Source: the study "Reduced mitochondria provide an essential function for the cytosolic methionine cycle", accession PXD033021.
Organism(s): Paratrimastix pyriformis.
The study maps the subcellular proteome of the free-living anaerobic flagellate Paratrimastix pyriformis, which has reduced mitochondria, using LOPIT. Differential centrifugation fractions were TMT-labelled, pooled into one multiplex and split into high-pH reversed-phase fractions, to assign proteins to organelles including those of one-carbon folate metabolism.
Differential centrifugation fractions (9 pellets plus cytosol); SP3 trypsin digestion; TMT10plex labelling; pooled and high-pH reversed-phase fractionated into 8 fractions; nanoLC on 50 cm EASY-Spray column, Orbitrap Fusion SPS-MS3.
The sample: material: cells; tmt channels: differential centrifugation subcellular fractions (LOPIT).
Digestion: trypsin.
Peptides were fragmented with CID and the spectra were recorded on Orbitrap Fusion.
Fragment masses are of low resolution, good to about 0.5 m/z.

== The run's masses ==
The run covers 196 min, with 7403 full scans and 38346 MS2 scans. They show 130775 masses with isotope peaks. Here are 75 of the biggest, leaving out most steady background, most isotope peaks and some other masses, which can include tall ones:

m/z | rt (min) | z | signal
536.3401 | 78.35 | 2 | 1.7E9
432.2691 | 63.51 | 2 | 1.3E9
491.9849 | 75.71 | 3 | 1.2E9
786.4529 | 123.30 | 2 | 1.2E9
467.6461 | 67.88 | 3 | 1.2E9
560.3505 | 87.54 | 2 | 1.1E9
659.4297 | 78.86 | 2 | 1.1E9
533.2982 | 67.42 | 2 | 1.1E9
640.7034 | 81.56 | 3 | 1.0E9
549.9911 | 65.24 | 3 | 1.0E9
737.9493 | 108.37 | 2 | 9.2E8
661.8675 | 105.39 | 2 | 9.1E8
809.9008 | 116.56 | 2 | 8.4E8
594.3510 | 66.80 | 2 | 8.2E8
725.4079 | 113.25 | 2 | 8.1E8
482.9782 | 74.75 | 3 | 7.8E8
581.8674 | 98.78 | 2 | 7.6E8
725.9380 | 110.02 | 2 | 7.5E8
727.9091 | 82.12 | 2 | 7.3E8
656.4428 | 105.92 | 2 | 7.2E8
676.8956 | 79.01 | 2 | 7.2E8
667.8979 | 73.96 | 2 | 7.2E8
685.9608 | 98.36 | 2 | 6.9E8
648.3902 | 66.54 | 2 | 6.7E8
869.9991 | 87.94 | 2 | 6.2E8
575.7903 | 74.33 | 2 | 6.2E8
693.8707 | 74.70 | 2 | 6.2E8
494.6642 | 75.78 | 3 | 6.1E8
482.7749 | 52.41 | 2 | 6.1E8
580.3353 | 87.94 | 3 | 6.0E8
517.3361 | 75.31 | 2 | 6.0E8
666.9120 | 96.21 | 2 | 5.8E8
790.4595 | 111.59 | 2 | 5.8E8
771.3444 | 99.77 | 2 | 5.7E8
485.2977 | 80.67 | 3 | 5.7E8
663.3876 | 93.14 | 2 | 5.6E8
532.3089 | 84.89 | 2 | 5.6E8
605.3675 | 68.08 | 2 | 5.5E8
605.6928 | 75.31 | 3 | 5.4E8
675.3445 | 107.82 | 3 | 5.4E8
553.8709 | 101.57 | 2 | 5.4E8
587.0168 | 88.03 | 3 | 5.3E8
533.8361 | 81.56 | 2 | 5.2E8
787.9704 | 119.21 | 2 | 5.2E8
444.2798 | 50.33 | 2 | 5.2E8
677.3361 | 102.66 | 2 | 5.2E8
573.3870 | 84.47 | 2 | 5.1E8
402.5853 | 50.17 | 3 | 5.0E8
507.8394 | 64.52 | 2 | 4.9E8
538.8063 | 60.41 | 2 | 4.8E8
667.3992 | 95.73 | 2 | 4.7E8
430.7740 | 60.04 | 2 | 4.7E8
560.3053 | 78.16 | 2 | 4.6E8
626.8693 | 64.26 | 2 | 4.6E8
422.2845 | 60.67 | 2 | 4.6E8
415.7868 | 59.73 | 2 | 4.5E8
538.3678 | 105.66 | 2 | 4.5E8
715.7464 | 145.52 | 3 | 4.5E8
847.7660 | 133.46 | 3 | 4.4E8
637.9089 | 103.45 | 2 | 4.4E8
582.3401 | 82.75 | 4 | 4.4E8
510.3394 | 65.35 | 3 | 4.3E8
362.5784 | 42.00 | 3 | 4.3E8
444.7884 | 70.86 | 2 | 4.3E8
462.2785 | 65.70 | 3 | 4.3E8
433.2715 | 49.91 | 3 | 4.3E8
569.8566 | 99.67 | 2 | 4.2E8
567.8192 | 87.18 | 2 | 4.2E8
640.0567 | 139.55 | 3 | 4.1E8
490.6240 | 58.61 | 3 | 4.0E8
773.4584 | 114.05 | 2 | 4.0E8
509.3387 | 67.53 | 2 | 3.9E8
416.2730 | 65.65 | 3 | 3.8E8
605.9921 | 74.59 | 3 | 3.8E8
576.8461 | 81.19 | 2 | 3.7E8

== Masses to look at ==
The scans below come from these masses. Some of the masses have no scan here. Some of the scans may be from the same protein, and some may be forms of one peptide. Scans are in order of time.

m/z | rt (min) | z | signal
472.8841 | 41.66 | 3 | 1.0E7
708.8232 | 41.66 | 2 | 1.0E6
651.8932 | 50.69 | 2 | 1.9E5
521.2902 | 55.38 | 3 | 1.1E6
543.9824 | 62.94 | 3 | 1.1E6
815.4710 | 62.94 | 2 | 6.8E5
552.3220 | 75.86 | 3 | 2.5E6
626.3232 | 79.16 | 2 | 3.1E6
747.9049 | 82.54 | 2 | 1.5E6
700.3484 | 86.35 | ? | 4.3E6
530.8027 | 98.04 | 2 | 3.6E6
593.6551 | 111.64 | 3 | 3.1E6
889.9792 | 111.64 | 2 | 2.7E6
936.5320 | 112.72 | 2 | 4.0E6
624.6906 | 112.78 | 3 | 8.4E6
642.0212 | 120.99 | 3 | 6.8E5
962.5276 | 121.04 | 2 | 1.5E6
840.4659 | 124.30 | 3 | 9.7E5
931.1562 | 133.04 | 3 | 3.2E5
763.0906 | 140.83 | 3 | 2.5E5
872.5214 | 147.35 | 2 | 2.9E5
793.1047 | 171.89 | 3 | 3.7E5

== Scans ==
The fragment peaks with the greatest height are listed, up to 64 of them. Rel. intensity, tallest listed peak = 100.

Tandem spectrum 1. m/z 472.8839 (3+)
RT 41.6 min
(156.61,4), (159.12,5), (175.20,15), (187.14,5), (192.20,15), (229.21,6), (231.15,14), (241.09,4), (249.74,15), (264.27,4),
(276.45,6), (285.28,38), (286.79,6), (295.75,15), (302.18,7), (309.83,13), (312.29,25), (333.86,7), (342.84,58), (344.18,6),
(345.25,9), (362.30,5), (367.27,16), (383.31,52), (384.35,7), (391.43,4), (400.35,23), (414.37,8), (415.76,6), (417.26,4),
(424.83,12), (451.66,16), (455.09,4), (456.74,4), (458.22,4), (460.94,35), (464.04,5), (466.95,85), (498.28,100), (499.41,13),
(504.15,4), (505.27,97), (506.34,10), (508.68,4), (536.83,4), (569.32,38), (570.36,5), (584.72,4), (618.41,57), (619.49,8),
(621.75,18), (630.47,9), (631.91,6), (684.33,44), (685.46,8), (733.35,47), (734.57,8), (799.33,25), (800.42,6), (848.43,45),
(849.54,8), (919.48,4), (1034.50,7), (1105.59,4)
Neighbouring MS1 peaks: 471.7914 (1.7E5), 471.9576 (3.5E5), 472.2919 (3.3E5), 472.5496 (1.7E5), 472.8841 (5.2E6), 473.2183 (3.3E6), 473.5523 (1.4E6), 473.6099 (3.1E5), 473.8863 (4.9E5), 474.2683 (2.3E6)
Proposed peptide: (tmt)-DC(cam)LDDADAHR [high, 99%]
Protein: Vesicle-fusing ATPase (PAPYR_9961, A0ABQ8U9R8)
Labelled peaks:
175.20,y1
312.29,y2
156.61,y2++
383.31,y3
192.20,y3++
498.28,y4
249.74,y4++
569.32,y5
285.28,y5++
684.33,y6
342.84,y6++
799.33,y7
400.35,y7++
456.74,y8++
536.83,y9++
345.25,b1
505.27,b2
618.41,b3
309.83,b3++
733.35,b4
367.27,b4++
848.43,b5
424.83,b5++
919.48,b6
1034.50,b7
1105.59,b8
621.75,b9++
415.76,b5-H2O++
466.95,precursor-H2O+++
384.35,y3 M+1
499.41,y4 M+1
506.34,b2 M+1
570.36,y5 M+1
619.49,b3 M+1
685.46,y6 M+1
800.42,y7 M+1
849.54,b5 M+1

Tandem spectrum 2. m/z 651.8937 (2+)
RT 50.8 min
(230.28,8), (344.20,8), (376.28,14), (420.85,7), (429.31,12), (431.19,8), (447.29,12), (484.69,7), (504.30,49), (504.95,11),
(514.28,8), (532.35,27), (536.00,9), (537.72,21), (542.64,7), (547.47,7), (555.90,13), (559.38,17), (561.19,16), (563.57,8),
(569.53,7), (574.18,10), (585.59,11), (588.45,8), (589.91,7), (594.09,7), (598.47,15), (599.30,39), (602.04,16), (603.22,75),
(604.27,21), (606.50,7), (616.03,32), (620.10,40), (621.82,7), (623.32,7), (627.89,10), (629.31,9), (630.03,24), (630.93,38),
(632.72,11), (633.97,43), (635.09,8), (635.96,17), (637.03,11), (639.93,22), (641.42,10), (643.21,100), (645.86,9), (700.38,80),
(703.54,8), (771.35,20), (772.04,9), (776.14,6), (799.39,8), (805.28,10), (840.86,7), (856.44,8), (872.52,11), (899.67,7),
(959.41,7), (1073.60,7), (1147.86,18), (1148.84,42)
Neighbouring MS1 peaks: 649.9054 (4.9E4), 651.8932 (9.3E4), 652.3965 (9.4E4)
Proposed peptide: (tmt)-NSTAPVGAK(tmt) [high, 99%]
Protein: Sde2 N-terminal ubiquitin domain-containing protein (PAPYR_97, A0ABQ8UZV0)
Labelled peaks:
376.28,y1
447.29,y2
700.38,y5
771.35,y6
872.52,y7
959.41,y8
344.20,b1
431.19,b2
532.35,b3
799.39,b6
856.44,b7
429.31,y2-H2O
514.28,b3-H2O
504.30,y3 or a3
603.22,y4 or b4
643.21,precursor-H2O++

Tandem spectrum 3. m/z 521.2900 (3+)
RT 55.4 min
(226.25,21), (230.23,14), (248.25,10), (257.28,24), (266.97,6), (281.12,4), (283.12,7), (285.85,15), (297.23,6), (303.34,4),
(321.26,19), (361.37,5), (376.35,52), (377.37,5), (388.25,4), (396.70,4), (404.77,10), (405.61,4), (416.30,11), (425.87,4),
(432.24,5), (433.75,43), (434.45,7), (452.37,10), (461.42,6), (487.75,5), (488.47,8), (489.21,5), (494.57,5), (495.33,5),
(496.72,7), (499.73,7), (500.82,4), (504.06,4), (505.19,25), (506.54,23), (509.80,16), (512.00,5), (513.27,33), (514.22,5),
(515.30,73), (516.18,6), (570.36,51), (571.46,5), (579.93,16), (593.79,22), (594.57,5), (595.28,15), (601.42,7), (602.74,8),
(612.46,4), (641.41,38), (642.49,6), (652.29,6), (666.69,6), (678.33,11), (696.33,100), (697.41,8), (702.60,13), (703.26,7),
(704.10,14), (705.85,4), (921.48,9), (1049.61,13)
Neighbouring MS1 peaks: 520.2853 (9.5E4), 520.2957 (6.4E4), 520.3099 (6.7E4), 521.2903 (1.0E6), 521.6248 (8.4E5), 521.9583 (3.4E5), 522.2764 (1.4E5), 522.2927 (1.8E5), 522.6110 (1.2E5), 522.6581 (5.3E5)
Proposed peptide: (tmt)-MAYTPQAGHK(tmt) [high, 99%]
Protein: Vesicle-fusing ATPase (PAPYR_9961, A0ABQ8U9R8)
Labelled peaks:
376.35,y1
513.27,y2
570.36,y3
285.85,y3++
641.41,y4
321.26,y4++
433.75,y6++
601.42,y9++
432.24,b2
595.28,b3
696.33,b4
921.48,b6
461.42,b6++
496.72,b7++
1049.61,b8
593.79,b9++
495.33,y2-H2O
678.33,b4-H2O
388.25,b5-H2O++
452.37,b6-H2O++
487.75,b7-H2O++
257.28,y2++ or y5+++
515.30,precursor-H2O+++
377.37,y1 M+1
514.22,y2 M+1
571.46,y3 M+1
642.49,y4 M+1
697.41,b4 M+1

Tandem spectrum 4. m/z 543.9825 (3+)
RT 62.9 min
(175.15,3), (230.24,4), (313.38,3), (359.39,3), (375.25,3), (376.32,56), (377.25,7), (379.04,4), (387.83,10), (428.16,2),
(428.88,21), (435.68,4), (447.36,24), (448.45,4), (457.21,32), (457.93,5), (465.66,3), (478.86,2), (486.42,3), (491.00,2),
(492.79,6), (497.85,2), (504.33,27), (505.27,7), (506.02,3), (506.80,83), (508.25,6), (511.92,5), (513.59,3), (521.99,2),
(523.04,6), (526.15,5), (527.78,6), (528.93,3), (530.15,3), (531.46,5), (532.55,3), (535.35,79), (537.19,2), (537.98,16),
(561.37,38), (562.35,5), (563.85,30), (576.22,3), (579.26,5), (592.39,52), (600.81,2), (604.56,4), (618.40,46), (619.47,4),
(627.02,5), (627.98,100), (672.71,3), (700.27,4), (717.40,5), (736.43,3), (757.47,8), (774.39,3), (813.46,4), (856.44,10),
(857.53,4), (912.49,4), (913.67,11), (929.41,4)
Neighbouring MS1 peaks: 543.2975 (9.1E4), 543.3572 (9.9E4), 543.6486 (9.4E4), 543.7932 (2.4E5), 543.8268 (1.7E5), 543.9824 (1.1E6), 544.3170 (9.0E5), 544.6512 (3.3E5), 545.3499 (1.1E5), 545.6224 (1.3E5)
Proposed peptide: (tmt)-EAQAAGVGVGGGAK(tmt) [high, 99%]
Protein: Dynein intermediate chain 2 (PAPYR_2224, A0ABQ8UPV8)
Labelled peaks:
376.32,y1
447.36,y2
504.33,y3
561.37,y4
618.40,y5
717.40,y6
387.83,y7++
757.47,b6
856.44,b7
428.88,b7++
913.67,b8
457.21,b8++
506.80,b9++
535.35,b10++
563.85,b11++
592.39,b12++
627.98,b13++
537.98,precursor-H2O+++
377.25,y1 M+1
448.45,y2 M+1
505.27,y3 M+1
562.35,y4 M+1
619.47,y5 M+1
857.53,b7 M+1

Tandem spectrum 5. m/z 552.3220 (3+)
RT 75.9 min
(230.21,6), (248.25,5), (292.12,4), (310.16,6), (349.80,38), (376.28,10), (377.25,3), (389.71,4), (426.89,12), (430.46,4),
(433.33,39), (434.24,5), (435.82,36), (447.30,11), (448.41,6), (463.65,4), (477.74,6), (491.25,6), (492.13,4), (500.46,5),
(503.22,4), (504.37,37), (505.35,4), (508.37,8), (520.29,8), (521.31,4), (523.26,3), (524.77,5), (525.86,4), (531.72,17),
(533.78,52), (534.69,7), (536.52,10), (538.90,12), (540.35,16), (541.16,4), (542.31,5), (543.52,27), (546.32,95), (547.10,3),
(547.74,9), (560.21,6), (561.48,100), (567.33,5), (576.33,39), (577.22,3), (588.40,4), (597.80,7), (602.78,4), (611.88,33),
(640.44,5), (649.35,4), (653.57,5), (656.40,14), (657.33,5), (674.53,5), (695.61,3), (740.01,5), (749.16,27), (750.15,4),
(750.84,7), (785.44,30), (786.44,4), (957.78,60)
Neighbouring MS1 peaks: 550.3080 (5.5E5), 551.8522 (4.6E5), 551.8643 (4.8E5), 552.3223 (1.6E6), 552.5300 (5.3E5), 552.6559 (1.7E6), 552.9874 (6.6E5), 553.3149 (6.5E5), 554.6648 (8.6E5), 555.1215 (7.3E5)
Proposed peptide: (tmt)-SLLLEGDHGAGK(tmt) [high, 99%]
Protein: Vesicle-fusing ATPase (PAPYR_9961, A0ABQ8U9R8)
Labelled peaks:
376.28,y1
433.33,y2
504.37,y3
561.48,y4
349.80,y5++
435.82,y7++
500.46,y8++
447.30,y11+++
430.46,b2
543.52,b3
656.40,b4
785.44,b5
957.78,b7
576.33,b9++
611.88,b10++
640.44,b11++
426.89,y7-H2O++
538.90,b8-H2O++
547.74,b8++ or y9-H2O++
546.32,precursor-H2O+++
377.25,y1 M+1
434.24,y2 M+1
505.35,y3 M+1
657.33,b4 M+1
786.44,b5 M+1

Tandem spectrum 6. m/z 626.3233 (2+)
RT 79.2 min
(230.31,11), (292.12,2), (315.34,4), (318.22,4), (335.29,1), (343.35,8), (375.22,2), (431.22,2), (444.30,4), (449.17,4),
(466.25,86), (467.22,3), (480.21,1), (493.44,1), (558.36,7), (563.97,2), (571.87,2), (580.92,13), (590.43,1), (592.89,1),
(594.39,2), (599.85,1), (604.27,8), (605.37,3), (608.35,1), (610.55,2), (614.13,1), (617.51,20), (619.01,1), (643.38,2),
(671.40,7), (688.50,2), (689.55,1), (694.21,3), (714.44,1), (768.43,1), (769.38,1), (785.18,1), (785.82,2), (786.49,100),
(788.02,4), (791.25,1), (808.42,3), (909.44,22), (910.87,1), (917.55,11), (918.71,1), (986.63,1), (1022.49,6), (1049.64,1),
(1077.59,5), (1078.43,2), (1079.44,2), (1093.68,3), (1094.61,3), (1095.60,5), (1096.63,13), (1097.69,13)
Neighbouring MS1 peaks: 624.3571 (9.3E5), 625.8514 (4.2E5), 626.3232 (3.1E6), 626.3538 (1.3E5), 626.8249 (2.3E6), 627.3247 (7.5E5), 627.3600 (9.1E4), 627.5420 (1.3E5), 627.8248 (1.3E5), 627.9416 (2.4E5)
Proposed peptide: (tmt)-ITNIDMC(cam)R [high, 99%]
Protein: Sde2 N-terminal ubiquitin domain-containing protein (PAPYR_97, A0ABQ8UZV0)
Labelled peaks:
466.25,y3
694.21,y5
808.42,y6
909.44,y7
343.35,b1
444.30,b2
558.36,b3
671.40,b4
786.49,b5
917.55,b6
1077.59,b7
318.22,y2-NH3
449.17,y3-NH3
315.34,a1
617.51,precursor-H2O++
467.22,y3 M+1
918.71,b6 M+1
1078.43,b7 M+1

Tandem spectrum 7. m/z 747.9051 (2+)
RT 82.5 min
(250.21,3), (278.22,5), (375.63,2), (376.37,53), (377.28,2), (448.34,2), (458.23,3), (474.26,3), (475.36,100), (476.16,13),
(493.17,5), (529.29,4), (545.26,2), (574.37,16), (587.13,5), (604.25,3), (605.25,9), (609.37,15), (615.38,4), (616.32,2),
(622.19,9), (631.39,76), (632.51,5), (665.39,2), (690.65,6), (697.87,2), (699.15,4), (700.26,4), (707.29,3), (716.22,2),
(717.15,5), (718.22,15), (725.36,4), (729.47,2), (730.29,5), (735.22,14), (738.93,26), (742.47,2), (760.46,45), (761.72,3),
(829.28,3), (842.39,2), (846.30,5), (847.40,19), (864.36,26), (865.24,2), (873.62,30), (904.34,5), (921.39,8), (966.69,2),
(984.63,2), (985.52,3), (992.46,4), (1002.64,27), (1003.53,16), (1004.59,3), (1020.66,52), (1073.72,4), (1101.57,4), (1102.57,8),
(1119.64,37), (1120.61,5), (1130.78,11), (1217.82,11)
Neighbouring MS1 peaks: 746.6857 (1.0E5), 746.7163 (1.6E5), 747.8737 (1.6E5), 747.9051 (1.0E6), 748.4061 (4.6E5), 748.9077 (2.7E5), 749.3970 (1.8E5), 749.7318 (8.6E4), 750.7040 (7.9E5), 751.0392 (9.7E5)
Proposed peptide: NYSGAELEGVVK(tmt) [fairly high, 85%]; else NYSGAEIEGVVK(tmt) [very low, 10%]
I/L variants: identical fragment masses.
Protein: Vesicle-fusing ATPase (PAPYR_9961, A0ABQ8U9R8)
Labelled peaks, taking the likeliest candidate:
376.37,y1
475.36,y2
574.37,y3
631.39,y4
760.46,y5
873.62,y6
1002.64,y7
1073.72,y8
1130.78,y9
1217.82,y10
609.37,y10++
278.22,b2
493.17,b5
622.19,b6
735.22,b7
864.36,b8
921.39,b9
1020.66,b10
1119.64,b11
742.47,y5-H2O
984.63,y7-H2O
985.52,y7-NH3
604.25,b6-H2O
605.25,b6-NH3
718.22,b7-NH3
846.30,b8-H2O
847.40,b8-NH3
904.34,b9-NH3
1101.57,b11-H2O
1102.57,b11-NH3
250.21,a2
992.46,a10
738.93,precursor-H2O++
377.28,y1 M+1
632.51,y4 M+1
865.24,b8 M+1
1120.61,b11 M+1

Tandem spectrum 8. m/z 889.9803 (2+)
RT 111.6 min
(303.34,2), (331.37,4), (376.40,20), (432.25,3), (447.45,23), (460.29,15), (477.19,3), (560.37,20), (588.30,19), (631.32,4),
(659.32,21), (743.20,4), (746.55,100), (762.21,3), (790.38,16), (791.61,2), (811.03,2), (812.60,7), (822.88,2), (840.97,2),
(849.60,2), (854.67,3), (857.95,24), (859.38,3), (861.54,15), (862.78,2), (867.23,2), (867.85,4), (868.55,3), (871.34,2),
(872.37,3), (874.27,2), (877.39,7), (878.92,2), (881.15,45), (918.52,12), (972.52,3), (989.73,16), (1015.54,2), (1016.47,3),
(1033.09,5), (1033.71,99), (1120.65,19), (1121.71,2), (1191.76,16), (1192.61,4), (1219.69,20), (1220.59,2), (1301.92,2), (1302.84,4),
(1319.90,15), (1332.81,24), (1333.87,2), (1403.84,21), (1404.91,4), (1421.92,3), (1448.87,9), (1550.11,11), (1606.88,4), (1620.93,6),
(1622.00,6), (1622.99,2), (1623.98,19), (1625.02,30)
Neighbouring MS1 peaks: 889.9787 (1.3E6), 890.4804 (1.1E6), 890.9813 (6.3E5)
Proposed peptide: (tmt)-TEQAMQDWLAK(tmt) [high, 99%]
Protein: Sde2 N-terminal ubiquitin domain-containing protein (PAPYR_97, A0ABQ8UZV0)
Labelled peaks:
376.40,y1
447.45,y2
746.55,y4
861.54,y5
989.73,y6
1120.65,y7
1191.76,y8
1319.90,y9
1448.87,y10
331.37,b1
460.29,b2
588.30,b3
659.32,b4
790.38,b5
918.52,b6
1033.71,b7
1219.69,b8
1332.81,b9
1403.84,b10
972.52,y6-NH3
1301.92,y9-H2O
1302.84,y9-NH3
1015.54,b7-H2O
1016.47,b7-NH3
303.34,a1
432.25,a2
631.32,a4
560.37,y3 or a3
881.15,precursor-H2O++
1121.71,y7 M+1
1192.61,y8 M+1
1220.59,b8 M+1
1333.87,b9 M+1
1404.91,b10 M+1

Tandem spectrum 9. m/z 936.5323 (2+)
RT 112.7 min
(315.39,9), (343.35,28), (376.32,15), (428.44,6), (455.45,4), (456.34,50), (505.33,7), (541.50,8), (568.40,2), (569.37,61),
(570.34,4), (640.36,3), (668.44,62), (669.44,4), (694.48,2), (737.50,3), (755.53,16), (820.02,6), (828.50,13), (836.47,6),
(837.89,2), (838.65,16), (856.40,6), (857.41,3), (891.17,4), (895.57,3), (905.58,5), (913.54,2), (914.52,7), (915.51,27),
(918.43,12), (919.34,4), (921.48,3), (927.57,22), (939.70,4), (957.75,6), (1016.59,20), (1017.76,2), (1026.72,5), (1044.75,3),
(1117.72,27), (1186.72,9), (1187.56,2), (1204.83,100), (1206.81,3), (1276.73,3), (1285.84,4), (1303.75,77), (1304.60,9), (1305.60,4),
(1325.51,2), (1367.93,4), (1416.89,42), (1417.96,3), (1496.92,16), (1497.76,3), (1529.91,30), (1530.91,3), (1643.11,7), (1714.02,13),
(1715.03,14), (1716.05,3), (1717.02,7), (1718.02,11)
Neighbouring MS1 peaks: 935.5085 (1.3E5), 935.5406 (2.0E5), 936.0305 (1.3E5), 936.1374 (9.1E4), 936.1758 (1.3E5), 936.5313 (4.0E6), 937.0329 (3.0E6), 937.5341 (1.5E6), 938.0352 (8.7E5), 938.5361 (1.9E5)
Proposed peptide: (tmt)-LLIVSTTSC(cam)YEK(tmt) [high, 99%]
Protein: Vesicle-fusing ATPase (PAPYR_9961, A0ABQ8U9R8)
Labelled peaks:
376.32,y1
505.33,y2
668.44,y3
828.50,y4
915.51,y5
1016.59,y6
1117.72,y7
1303.75,y9
1416.89,y10
1529.91,y11
343.35,b1
456.34,b2
569.37,b3
755.53,b5
957.75,b7
1044.75,b8
1367.93,b10
1496.92,b11
1285.84,y9-H2O
737.50,b5-H2O
838.65,b6-H2O
939.70,b7-H2O
1026.72,b8-H2O
1186.72,b9-H2O
315.39,a1
428.44,a2
541.50,a3
1204.83,b9 or y8
927.57,precursor-H2O++
570.34,b3 M+1
669.44,y3 M+1
1017.76,y6 M+1
1304.60,y9 M+1
1417.96,y10 M+1
1497.76,b11 M+1
1530.91,y11 M+1

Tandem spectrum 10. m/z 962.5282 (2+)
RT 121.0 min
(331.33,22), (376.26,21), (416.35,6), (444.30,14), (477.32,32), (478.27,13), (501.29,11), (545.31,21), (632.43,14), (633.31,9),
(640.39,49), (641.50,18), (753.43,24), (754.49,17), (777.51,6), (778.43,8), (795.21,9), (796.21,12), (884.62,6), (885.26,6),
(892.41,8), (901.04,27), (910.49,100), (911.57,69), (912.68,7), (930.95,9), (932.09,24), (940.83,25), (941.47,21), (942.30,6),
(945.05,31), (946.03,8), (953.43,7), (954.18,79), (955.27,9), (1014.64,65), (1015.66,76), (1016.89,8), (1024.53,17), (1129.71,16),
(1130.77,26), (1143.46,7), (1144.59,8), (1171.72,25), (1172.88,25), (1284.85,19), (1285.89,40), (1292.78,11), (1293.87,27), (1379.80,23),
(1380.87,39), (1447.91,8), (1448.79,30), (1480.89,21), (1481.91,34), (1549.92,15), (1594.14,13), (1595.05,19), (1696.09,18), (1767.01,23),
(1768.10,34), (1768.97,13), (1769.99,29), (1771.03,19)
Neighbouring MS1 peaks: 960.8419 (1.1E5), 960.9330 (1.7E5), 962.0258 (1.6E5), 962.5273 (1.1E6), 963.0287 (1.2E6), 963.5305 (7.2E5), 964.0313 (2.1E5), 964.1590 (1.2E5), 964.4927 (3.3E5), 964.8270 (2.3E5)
Proposed peptide: (tmt)-TLTSYDNFLYTK(tmt) [high, 99%]
Protein: Dynein intermediate chain 2 (PAPYR_2224, A0ABQ8UPV8)
Labelled peaks:
376.26,y1
477.32,y2
640.39,y3
753.43,y4
1014.64,y6
1129.71,y7
1292.78,y8
1379.80,y9
1480.89,y10
1594.14,y11
331.33,b1
444.30,b2
545.31,b3
632.43,b4
910.49,b6
1024.53,b7
1171.72,b8
1284.85,b9
1447.91,b10
777.51,b5-H2O
778.43,b5-NH3
892.41,b6-H2O
416.35,a2
1143.46,a8
953.43,precursor-H2O++
478.27,y2 M+1
641.50,y3 M+1
911.57,b6 M+1

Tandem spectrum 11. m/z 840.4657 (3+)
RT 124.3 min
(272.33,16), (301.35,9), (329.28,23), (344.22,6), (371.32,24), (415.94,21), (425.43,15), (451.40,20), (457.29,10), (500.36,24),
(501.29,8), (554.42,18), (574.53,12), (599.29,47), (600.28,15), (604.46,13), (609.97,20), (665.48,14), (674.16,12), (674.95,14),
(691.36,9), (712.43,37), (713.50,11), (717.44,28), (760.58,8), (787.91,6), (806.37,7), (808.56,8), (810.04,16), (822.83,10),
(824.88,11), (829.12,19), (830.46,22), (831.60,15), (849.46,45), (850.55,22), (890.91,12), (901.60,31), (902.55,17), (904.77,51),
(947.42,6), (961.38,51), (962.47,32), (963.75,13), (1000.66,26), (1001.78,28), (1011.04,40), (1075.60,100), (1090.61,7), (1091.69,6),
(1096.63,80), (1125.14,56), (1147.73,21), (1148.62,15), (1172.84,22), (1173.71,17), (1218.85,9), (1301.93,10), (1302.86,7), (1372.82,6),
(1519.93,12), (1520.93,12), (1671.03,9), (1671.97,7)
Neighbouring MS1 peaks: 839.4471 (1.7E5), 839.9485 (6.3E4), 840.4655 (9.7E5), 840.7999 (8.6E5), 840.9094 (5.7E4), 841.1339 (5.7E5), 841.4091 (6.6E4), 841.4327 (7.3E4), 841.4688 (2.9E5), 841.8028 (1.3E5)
Proposed peptide: (tmt)-VPQYLAVGDEAGQLHLVEVPR [high, 99%]
Protein: Dynein intermediate chain 2 (PAPYR_2224, A0ABQ8UPV8)
Labelled peaks:
272.33,y2
371.32,y3
500.36,y4
599.29,y5
712.43,y6
849.46,y7
425.43,y7++
1090.61,y9
1147.73,y10
574.53,y10++
1218.85,y11
609.97,y11++
1519.93,y14
760.58,y14++
810.04,y15++
329.28,b1
554.42,b3
717.44,b4
830.46,b5
415.94,b5++
901.60,b6
451.40,b6++
1000.66,b7
1372.82,b11
1671.03,b14
904.77,b15++
961.38,b16++
1011.04,b17++
665.48,y12-H2O++
1001.78,b17-H2O++
301.35,a1
501.29,y4 M+1
600.28,y5 M+1
713.50,y6 M+1
831.60,b5 M+1
850.55,y7 M+1
902.55,b6 M+1
1148.62,y10 M+1
1520.93,y14 M+1

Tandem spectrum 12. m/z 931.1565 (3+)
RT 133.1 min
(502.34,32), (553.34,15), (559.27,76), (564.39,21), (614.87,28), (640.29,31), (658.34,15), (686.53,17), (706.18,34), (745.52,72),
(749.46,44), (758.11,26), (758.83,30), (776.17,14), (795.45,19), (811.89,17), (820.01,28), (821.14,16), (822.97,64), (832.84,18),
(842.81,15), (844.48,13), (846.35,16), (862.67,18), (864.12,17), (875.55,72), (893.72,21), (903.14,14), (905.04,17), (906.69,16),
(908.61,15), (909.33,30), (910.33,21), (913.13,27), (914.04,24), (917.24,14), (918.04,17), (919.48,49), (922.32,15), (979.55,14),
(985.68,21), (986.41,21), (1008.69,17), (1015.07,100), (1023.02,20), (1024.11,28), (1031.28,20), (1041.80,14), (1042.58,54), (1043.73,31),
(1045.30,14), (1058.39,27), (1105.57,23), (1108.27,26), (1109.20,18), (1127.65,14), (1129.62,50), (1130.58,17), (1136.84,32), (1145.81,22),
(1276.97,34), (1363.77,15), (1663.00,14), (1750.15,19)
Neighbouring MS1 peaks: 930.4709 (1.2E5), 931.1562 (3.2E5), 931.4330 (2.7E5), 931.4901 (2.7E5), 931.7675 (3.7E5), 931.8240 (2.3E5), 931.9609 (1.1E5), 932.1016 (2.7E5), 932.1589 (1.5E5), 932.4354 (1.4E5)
Proposed peptide: (tmt)-QPLTNC(cam)ALTSLSFSPTVSVGPTER [fairly high, 90%]
Protein: Dynein intermediate chain 2 (PAPYR_2224, A0ABQ8UPV8)
Labelled peaks:
502.34,y4
559.27,y5
658.34,y6
745.52,y7
844.48,y8
1042.58,y10
1129.62,y11
1363.77,y13
832.84,y16++
1127.65,b8
564.39,b8++
758.83,b12++
1663.00,b13
875.55,b14++
1024.11,b17++
1145.81,b20++
749.46,b12-H2O++
822.97,b13-H2O++
1015.07,b17-H2O++
1108.27,b19-H2O++
1136.84,b20-H2O++
1043.73,y10 M+1
1130.58,y11 M+1

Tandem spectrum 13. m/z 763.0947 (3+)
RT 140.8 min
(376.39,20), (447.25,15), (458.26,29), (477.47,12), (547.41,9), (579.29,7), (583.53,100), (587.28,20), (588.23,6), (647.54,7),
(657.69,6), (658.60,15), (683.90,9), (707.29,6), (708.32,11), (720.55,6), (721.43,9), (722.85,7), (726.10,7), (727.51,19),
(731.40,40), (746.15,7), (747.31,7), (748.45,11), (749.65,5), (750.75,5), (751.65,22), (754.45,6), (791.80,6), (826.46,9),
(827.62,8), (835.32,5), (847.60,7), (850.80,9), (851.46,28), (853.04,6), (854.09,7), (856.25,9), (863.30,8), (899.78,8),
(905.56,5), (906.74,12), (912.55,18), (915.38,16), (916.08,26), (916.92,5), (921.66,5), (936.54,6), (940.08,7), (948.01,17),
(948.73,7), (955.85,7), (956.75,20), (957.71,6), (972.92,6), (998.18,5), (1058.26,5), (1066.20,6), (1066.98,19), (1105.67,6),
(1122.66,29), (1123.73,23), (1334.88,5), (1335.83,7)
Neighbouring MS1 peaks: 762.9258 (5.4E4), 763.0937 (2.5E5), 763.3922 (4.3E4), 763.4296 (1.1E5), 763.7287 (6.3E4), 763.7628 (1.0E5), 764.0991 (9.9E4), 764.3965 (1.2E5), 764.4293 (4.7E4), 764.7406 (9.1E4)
Proposed peptide: (tmt)-LDEPIRPDQFPLFLTTR [high, 98%]
Protein: tRNA-splicing endonuclease positive effector (PAPYR_8138, A0ABQ8UFV7)
Labelled peaks:
847.60,y7
1122.66,y9
1334.88,y11
746.15,y12++
851.46,y14++
915.38,y15++
972.92,y16++
458.26,b2
587.28,b3
477.47,b6++
583.53,b8++
647.54,b9++
936.54,b6-NH3
588.23,b3 M+1
1123.73,y9 M+1

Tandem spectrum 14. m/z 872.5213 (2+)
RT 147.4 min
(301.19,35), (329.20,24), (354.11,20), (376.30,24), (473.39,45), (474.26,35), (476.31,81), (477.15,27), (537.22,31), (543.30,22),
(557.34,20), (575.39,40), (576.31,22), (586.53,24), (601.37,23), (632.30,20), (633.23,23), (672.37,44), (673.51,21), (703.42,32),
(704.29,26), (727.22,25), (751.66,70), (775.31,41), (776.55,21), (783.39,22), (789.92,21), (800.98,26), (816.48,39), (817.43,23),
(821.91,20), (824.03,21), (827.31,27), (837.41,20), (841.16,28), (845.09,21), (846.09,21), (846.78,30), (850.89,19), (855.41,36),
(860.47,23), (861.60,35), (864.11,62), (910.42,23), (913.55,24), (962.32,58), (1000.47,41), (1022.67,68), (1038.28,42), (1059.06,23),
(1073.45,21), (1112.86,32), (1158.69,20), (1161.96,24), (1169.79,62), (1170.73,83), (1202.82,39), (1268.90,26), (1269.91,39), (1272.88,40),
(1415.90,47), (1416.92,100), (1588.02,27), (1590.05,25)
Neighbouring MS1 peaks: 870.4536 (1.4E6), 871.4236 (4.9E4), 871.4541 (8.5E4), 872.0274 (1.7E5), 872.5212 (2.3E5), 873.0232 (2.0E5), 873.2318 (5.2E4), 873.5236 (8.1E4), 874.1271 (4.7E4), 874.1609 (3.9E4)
Proposed peptide: (tmt)-VFVGALQQEIAALR [high, 99%]
Protein: Kinesin heavy chain (PAPYR_3753, A0ABQ8UP20)
Labelled peaks:
543.30,y5
672.37,y6
1169.79,y11
1415.90,y13
329.20,b1
476.31,b2
575.39,b3
632.30,b4
703.42,b5
816.48,b6
783.39,y7-NH3
910.42,y8-H2O
557.34,b3-H2O
301.19,a1
477.15,b2 M+1
673.51,y6 M+1
817.43,b6 M+1

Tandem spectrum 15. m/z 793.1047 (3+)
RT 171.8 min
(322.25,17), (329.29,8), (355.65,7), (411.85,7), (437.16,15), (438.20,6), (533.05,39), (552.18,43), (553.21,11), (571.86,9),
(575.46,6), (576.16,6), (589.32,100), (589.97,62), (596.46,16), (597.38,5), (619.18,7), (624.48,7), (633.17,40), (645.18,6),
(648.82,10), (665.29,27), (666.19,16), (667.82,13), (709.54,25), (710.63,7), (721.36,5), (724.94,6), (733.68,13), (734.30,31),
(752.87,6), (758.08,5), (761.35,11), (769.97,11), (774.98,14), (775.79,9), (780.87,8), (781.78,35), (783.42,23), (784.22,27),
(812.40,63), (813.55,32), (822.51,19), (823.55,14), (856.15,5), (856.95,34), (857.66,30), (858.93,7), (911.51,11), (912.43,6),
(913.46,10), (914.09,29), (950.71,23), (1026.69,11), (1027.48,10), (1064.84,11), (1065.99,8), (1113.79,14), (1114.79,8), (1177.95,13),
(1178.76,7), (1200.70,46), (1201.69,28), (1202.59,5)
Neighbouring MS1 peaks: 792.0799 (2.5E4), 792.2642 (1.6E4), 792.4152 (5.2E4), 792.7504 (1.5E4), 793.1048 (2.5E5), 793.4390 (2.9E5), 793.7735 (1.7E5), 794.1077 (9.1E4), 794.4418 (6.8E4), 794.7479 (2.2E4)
Proposed peptide: (tmt)-VGPILLQNISSDVFIDDFR [high, 99%]
Protein: Dynein intermediate chain 2 (PAPYR_2224, A0ABQ8UPV8)
Labelled peaks:
322.25,y2
437.16,y3
552.18,y4
665.29,y5
812.40,y6
911.51,y7
1026.69,y8
1200.70,y10
329.29,b1
596.46,b4
709.54,b5
822.51,b6
950.71,b7
1064.84,b8
533.05,b8++
1177.95,b9
589.32,b9++
633.17,b10++
734.30,b12++
783.42,b13++
856.95,b14++
913.46,b15++
724.94,b12-H2O++
438.20,y3 M+1
553.21,y4 M+1
597.38,b4 M+1
710.63,b5 M+1
813.55,y6 M+1
912.43,y7 M+1
1065.99,b8 M+1
1178.76,b9 M+1
1201.69,y10 M+1

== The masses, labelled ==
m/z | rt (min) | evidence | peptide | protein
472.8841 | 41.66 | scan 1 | (tmt)-DC(cam)LDDADAHR | Vesicle-fusing ATPase (A0ABQ8U9R8)
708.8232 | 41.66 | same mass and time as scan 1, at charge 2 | (tmt)-DC(cam)LDDADAHR | Vesicle-fusing ATPase (A0ABQ8U9R8)
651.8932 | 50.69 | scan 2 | (tmt)-NSTAPVGAK(tmt) | Sde2 N-terminal ubiquitin domain-containing protein (A0ABQ8UZV0)
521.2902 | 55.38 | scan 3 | (tmt)-MAYTPQAGHK(tmt) | Vesicle-fusing ATPase (A0ABQ8U9R8)
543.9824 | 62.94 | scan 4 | (tmt)-EAQAAGVGVGGGAK(tmt) | Dynein intermediate chain 2 (A0ABQ8UPV8)
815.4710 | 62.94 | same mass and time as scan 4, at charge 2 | (tmt)-EAQAAGVGVGGGAK(tmt) | Dynein intermediate chain 2 (A0ABQ8UPV8)
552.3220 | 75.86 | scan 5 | (tmt)-SLLLEGDHGAGK(tmt) | Vesicle-fusing ATPase (A0ABQ8U9R8)
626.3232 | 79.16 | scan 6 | (tmt)-ITNIDMC(cam)R | Sde2 N-terminal ubiquitin domain-containing protein (A0ABQ8UZV0)
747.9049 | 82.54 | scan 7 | NYSGAELEGVVK(tmt) | Vesicle-fusing ATPase (A0ABQ8U9R8)
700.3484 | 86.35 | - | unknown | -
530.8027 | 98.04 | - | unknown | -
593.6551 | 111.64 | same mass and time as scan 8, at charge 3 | (tmt)-TEQAMQDWLAK(tmt) | Sde2 N-terminal ubiquitin domain-containing protein (A0ABQ8UZV0)
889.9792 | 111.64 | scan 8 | (tmt)-TEQAMQDWLAK(tmt) | Sde2 N-terminal ubiquitin domain-containing protein (A0ABQ8UZV0)
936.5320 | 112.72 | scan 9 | (tmt)-LLIVSTTSC(cam)YEK(tmt) | Vesicle-fusing ATPase (A0ABQ8U9R8)
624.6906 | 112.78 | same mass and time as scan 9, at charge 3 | (tmt)-LLIVSTTSC(cam)YEK(tmt) | Vesicle-fusing ATPase (A0ABQ8U9R8)
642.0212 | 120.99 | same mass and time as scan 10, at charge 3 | (tmt)-TLTSYDNFLYTK(tmt) | Dynein intermediate chain 2 (A0ABQ8UPV8)
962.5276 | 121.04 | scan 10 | (tmt)-TLTSYDNFLYTK(tmt) | Dynein intermediate chain 2 (A0ABQ8UPV8)
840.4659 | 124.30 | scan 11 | (tmt)-VPQYLAVGDEAGQLHLVEVPR | Dynein intermediate chain 2 (A0ABQ8UPV8)
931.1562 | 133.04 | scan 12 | (tmt)-QPLTNC(cam)ALTSLSFSPTVSVGPTER | Dynein intermediate chain 2 (A0ABQ8UPV8)
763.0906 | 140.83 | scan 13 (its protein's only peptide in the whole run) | (tmt)-LDEPIRPDQFPLFLTTR | tRNA-splicing endonuclease positive effector (A0ABQ8UFV7) (rests on one peptide)
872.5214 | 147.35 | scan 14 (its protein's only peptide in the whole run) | (tmt)-VFVGALQQEIAALR | Kinesin heavy chain (A0ABQ8UP20) (rests on one peptide)
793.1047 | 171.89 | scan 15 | (tmt)-VGPILLQNISSDVFIDDFR | Dynein intermediate chain 2 (A0ABQ8UPV8)

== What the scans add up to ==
- Scans 1, 3, 5, 7 and 9: 5 peptides of Vesicle-fusing ATPase (PAPYR_9961, A0ABQ8U9R8). These scans cover residues 43-54, 180-191, 337-358 and 402-411 of its 513 residues.
- Scans 2, 6 and 8: 3 peptides of Sde2 N-terminal ubiquitin domain-containing protein (PAPYR_97, A0ABQ8UZV0). These scans cover residues 89-97, 99-106 and 118-128 of its 444 residues.
- Scans 4, 10, 11, 12 and 15: 5 peptides of Dynein intermediate chain 2 (PAPYR_2224, A0ABQ8UPV8). These scans cover residues 109-127, 146-157, 277-290 and 536-580 of its 670 residues.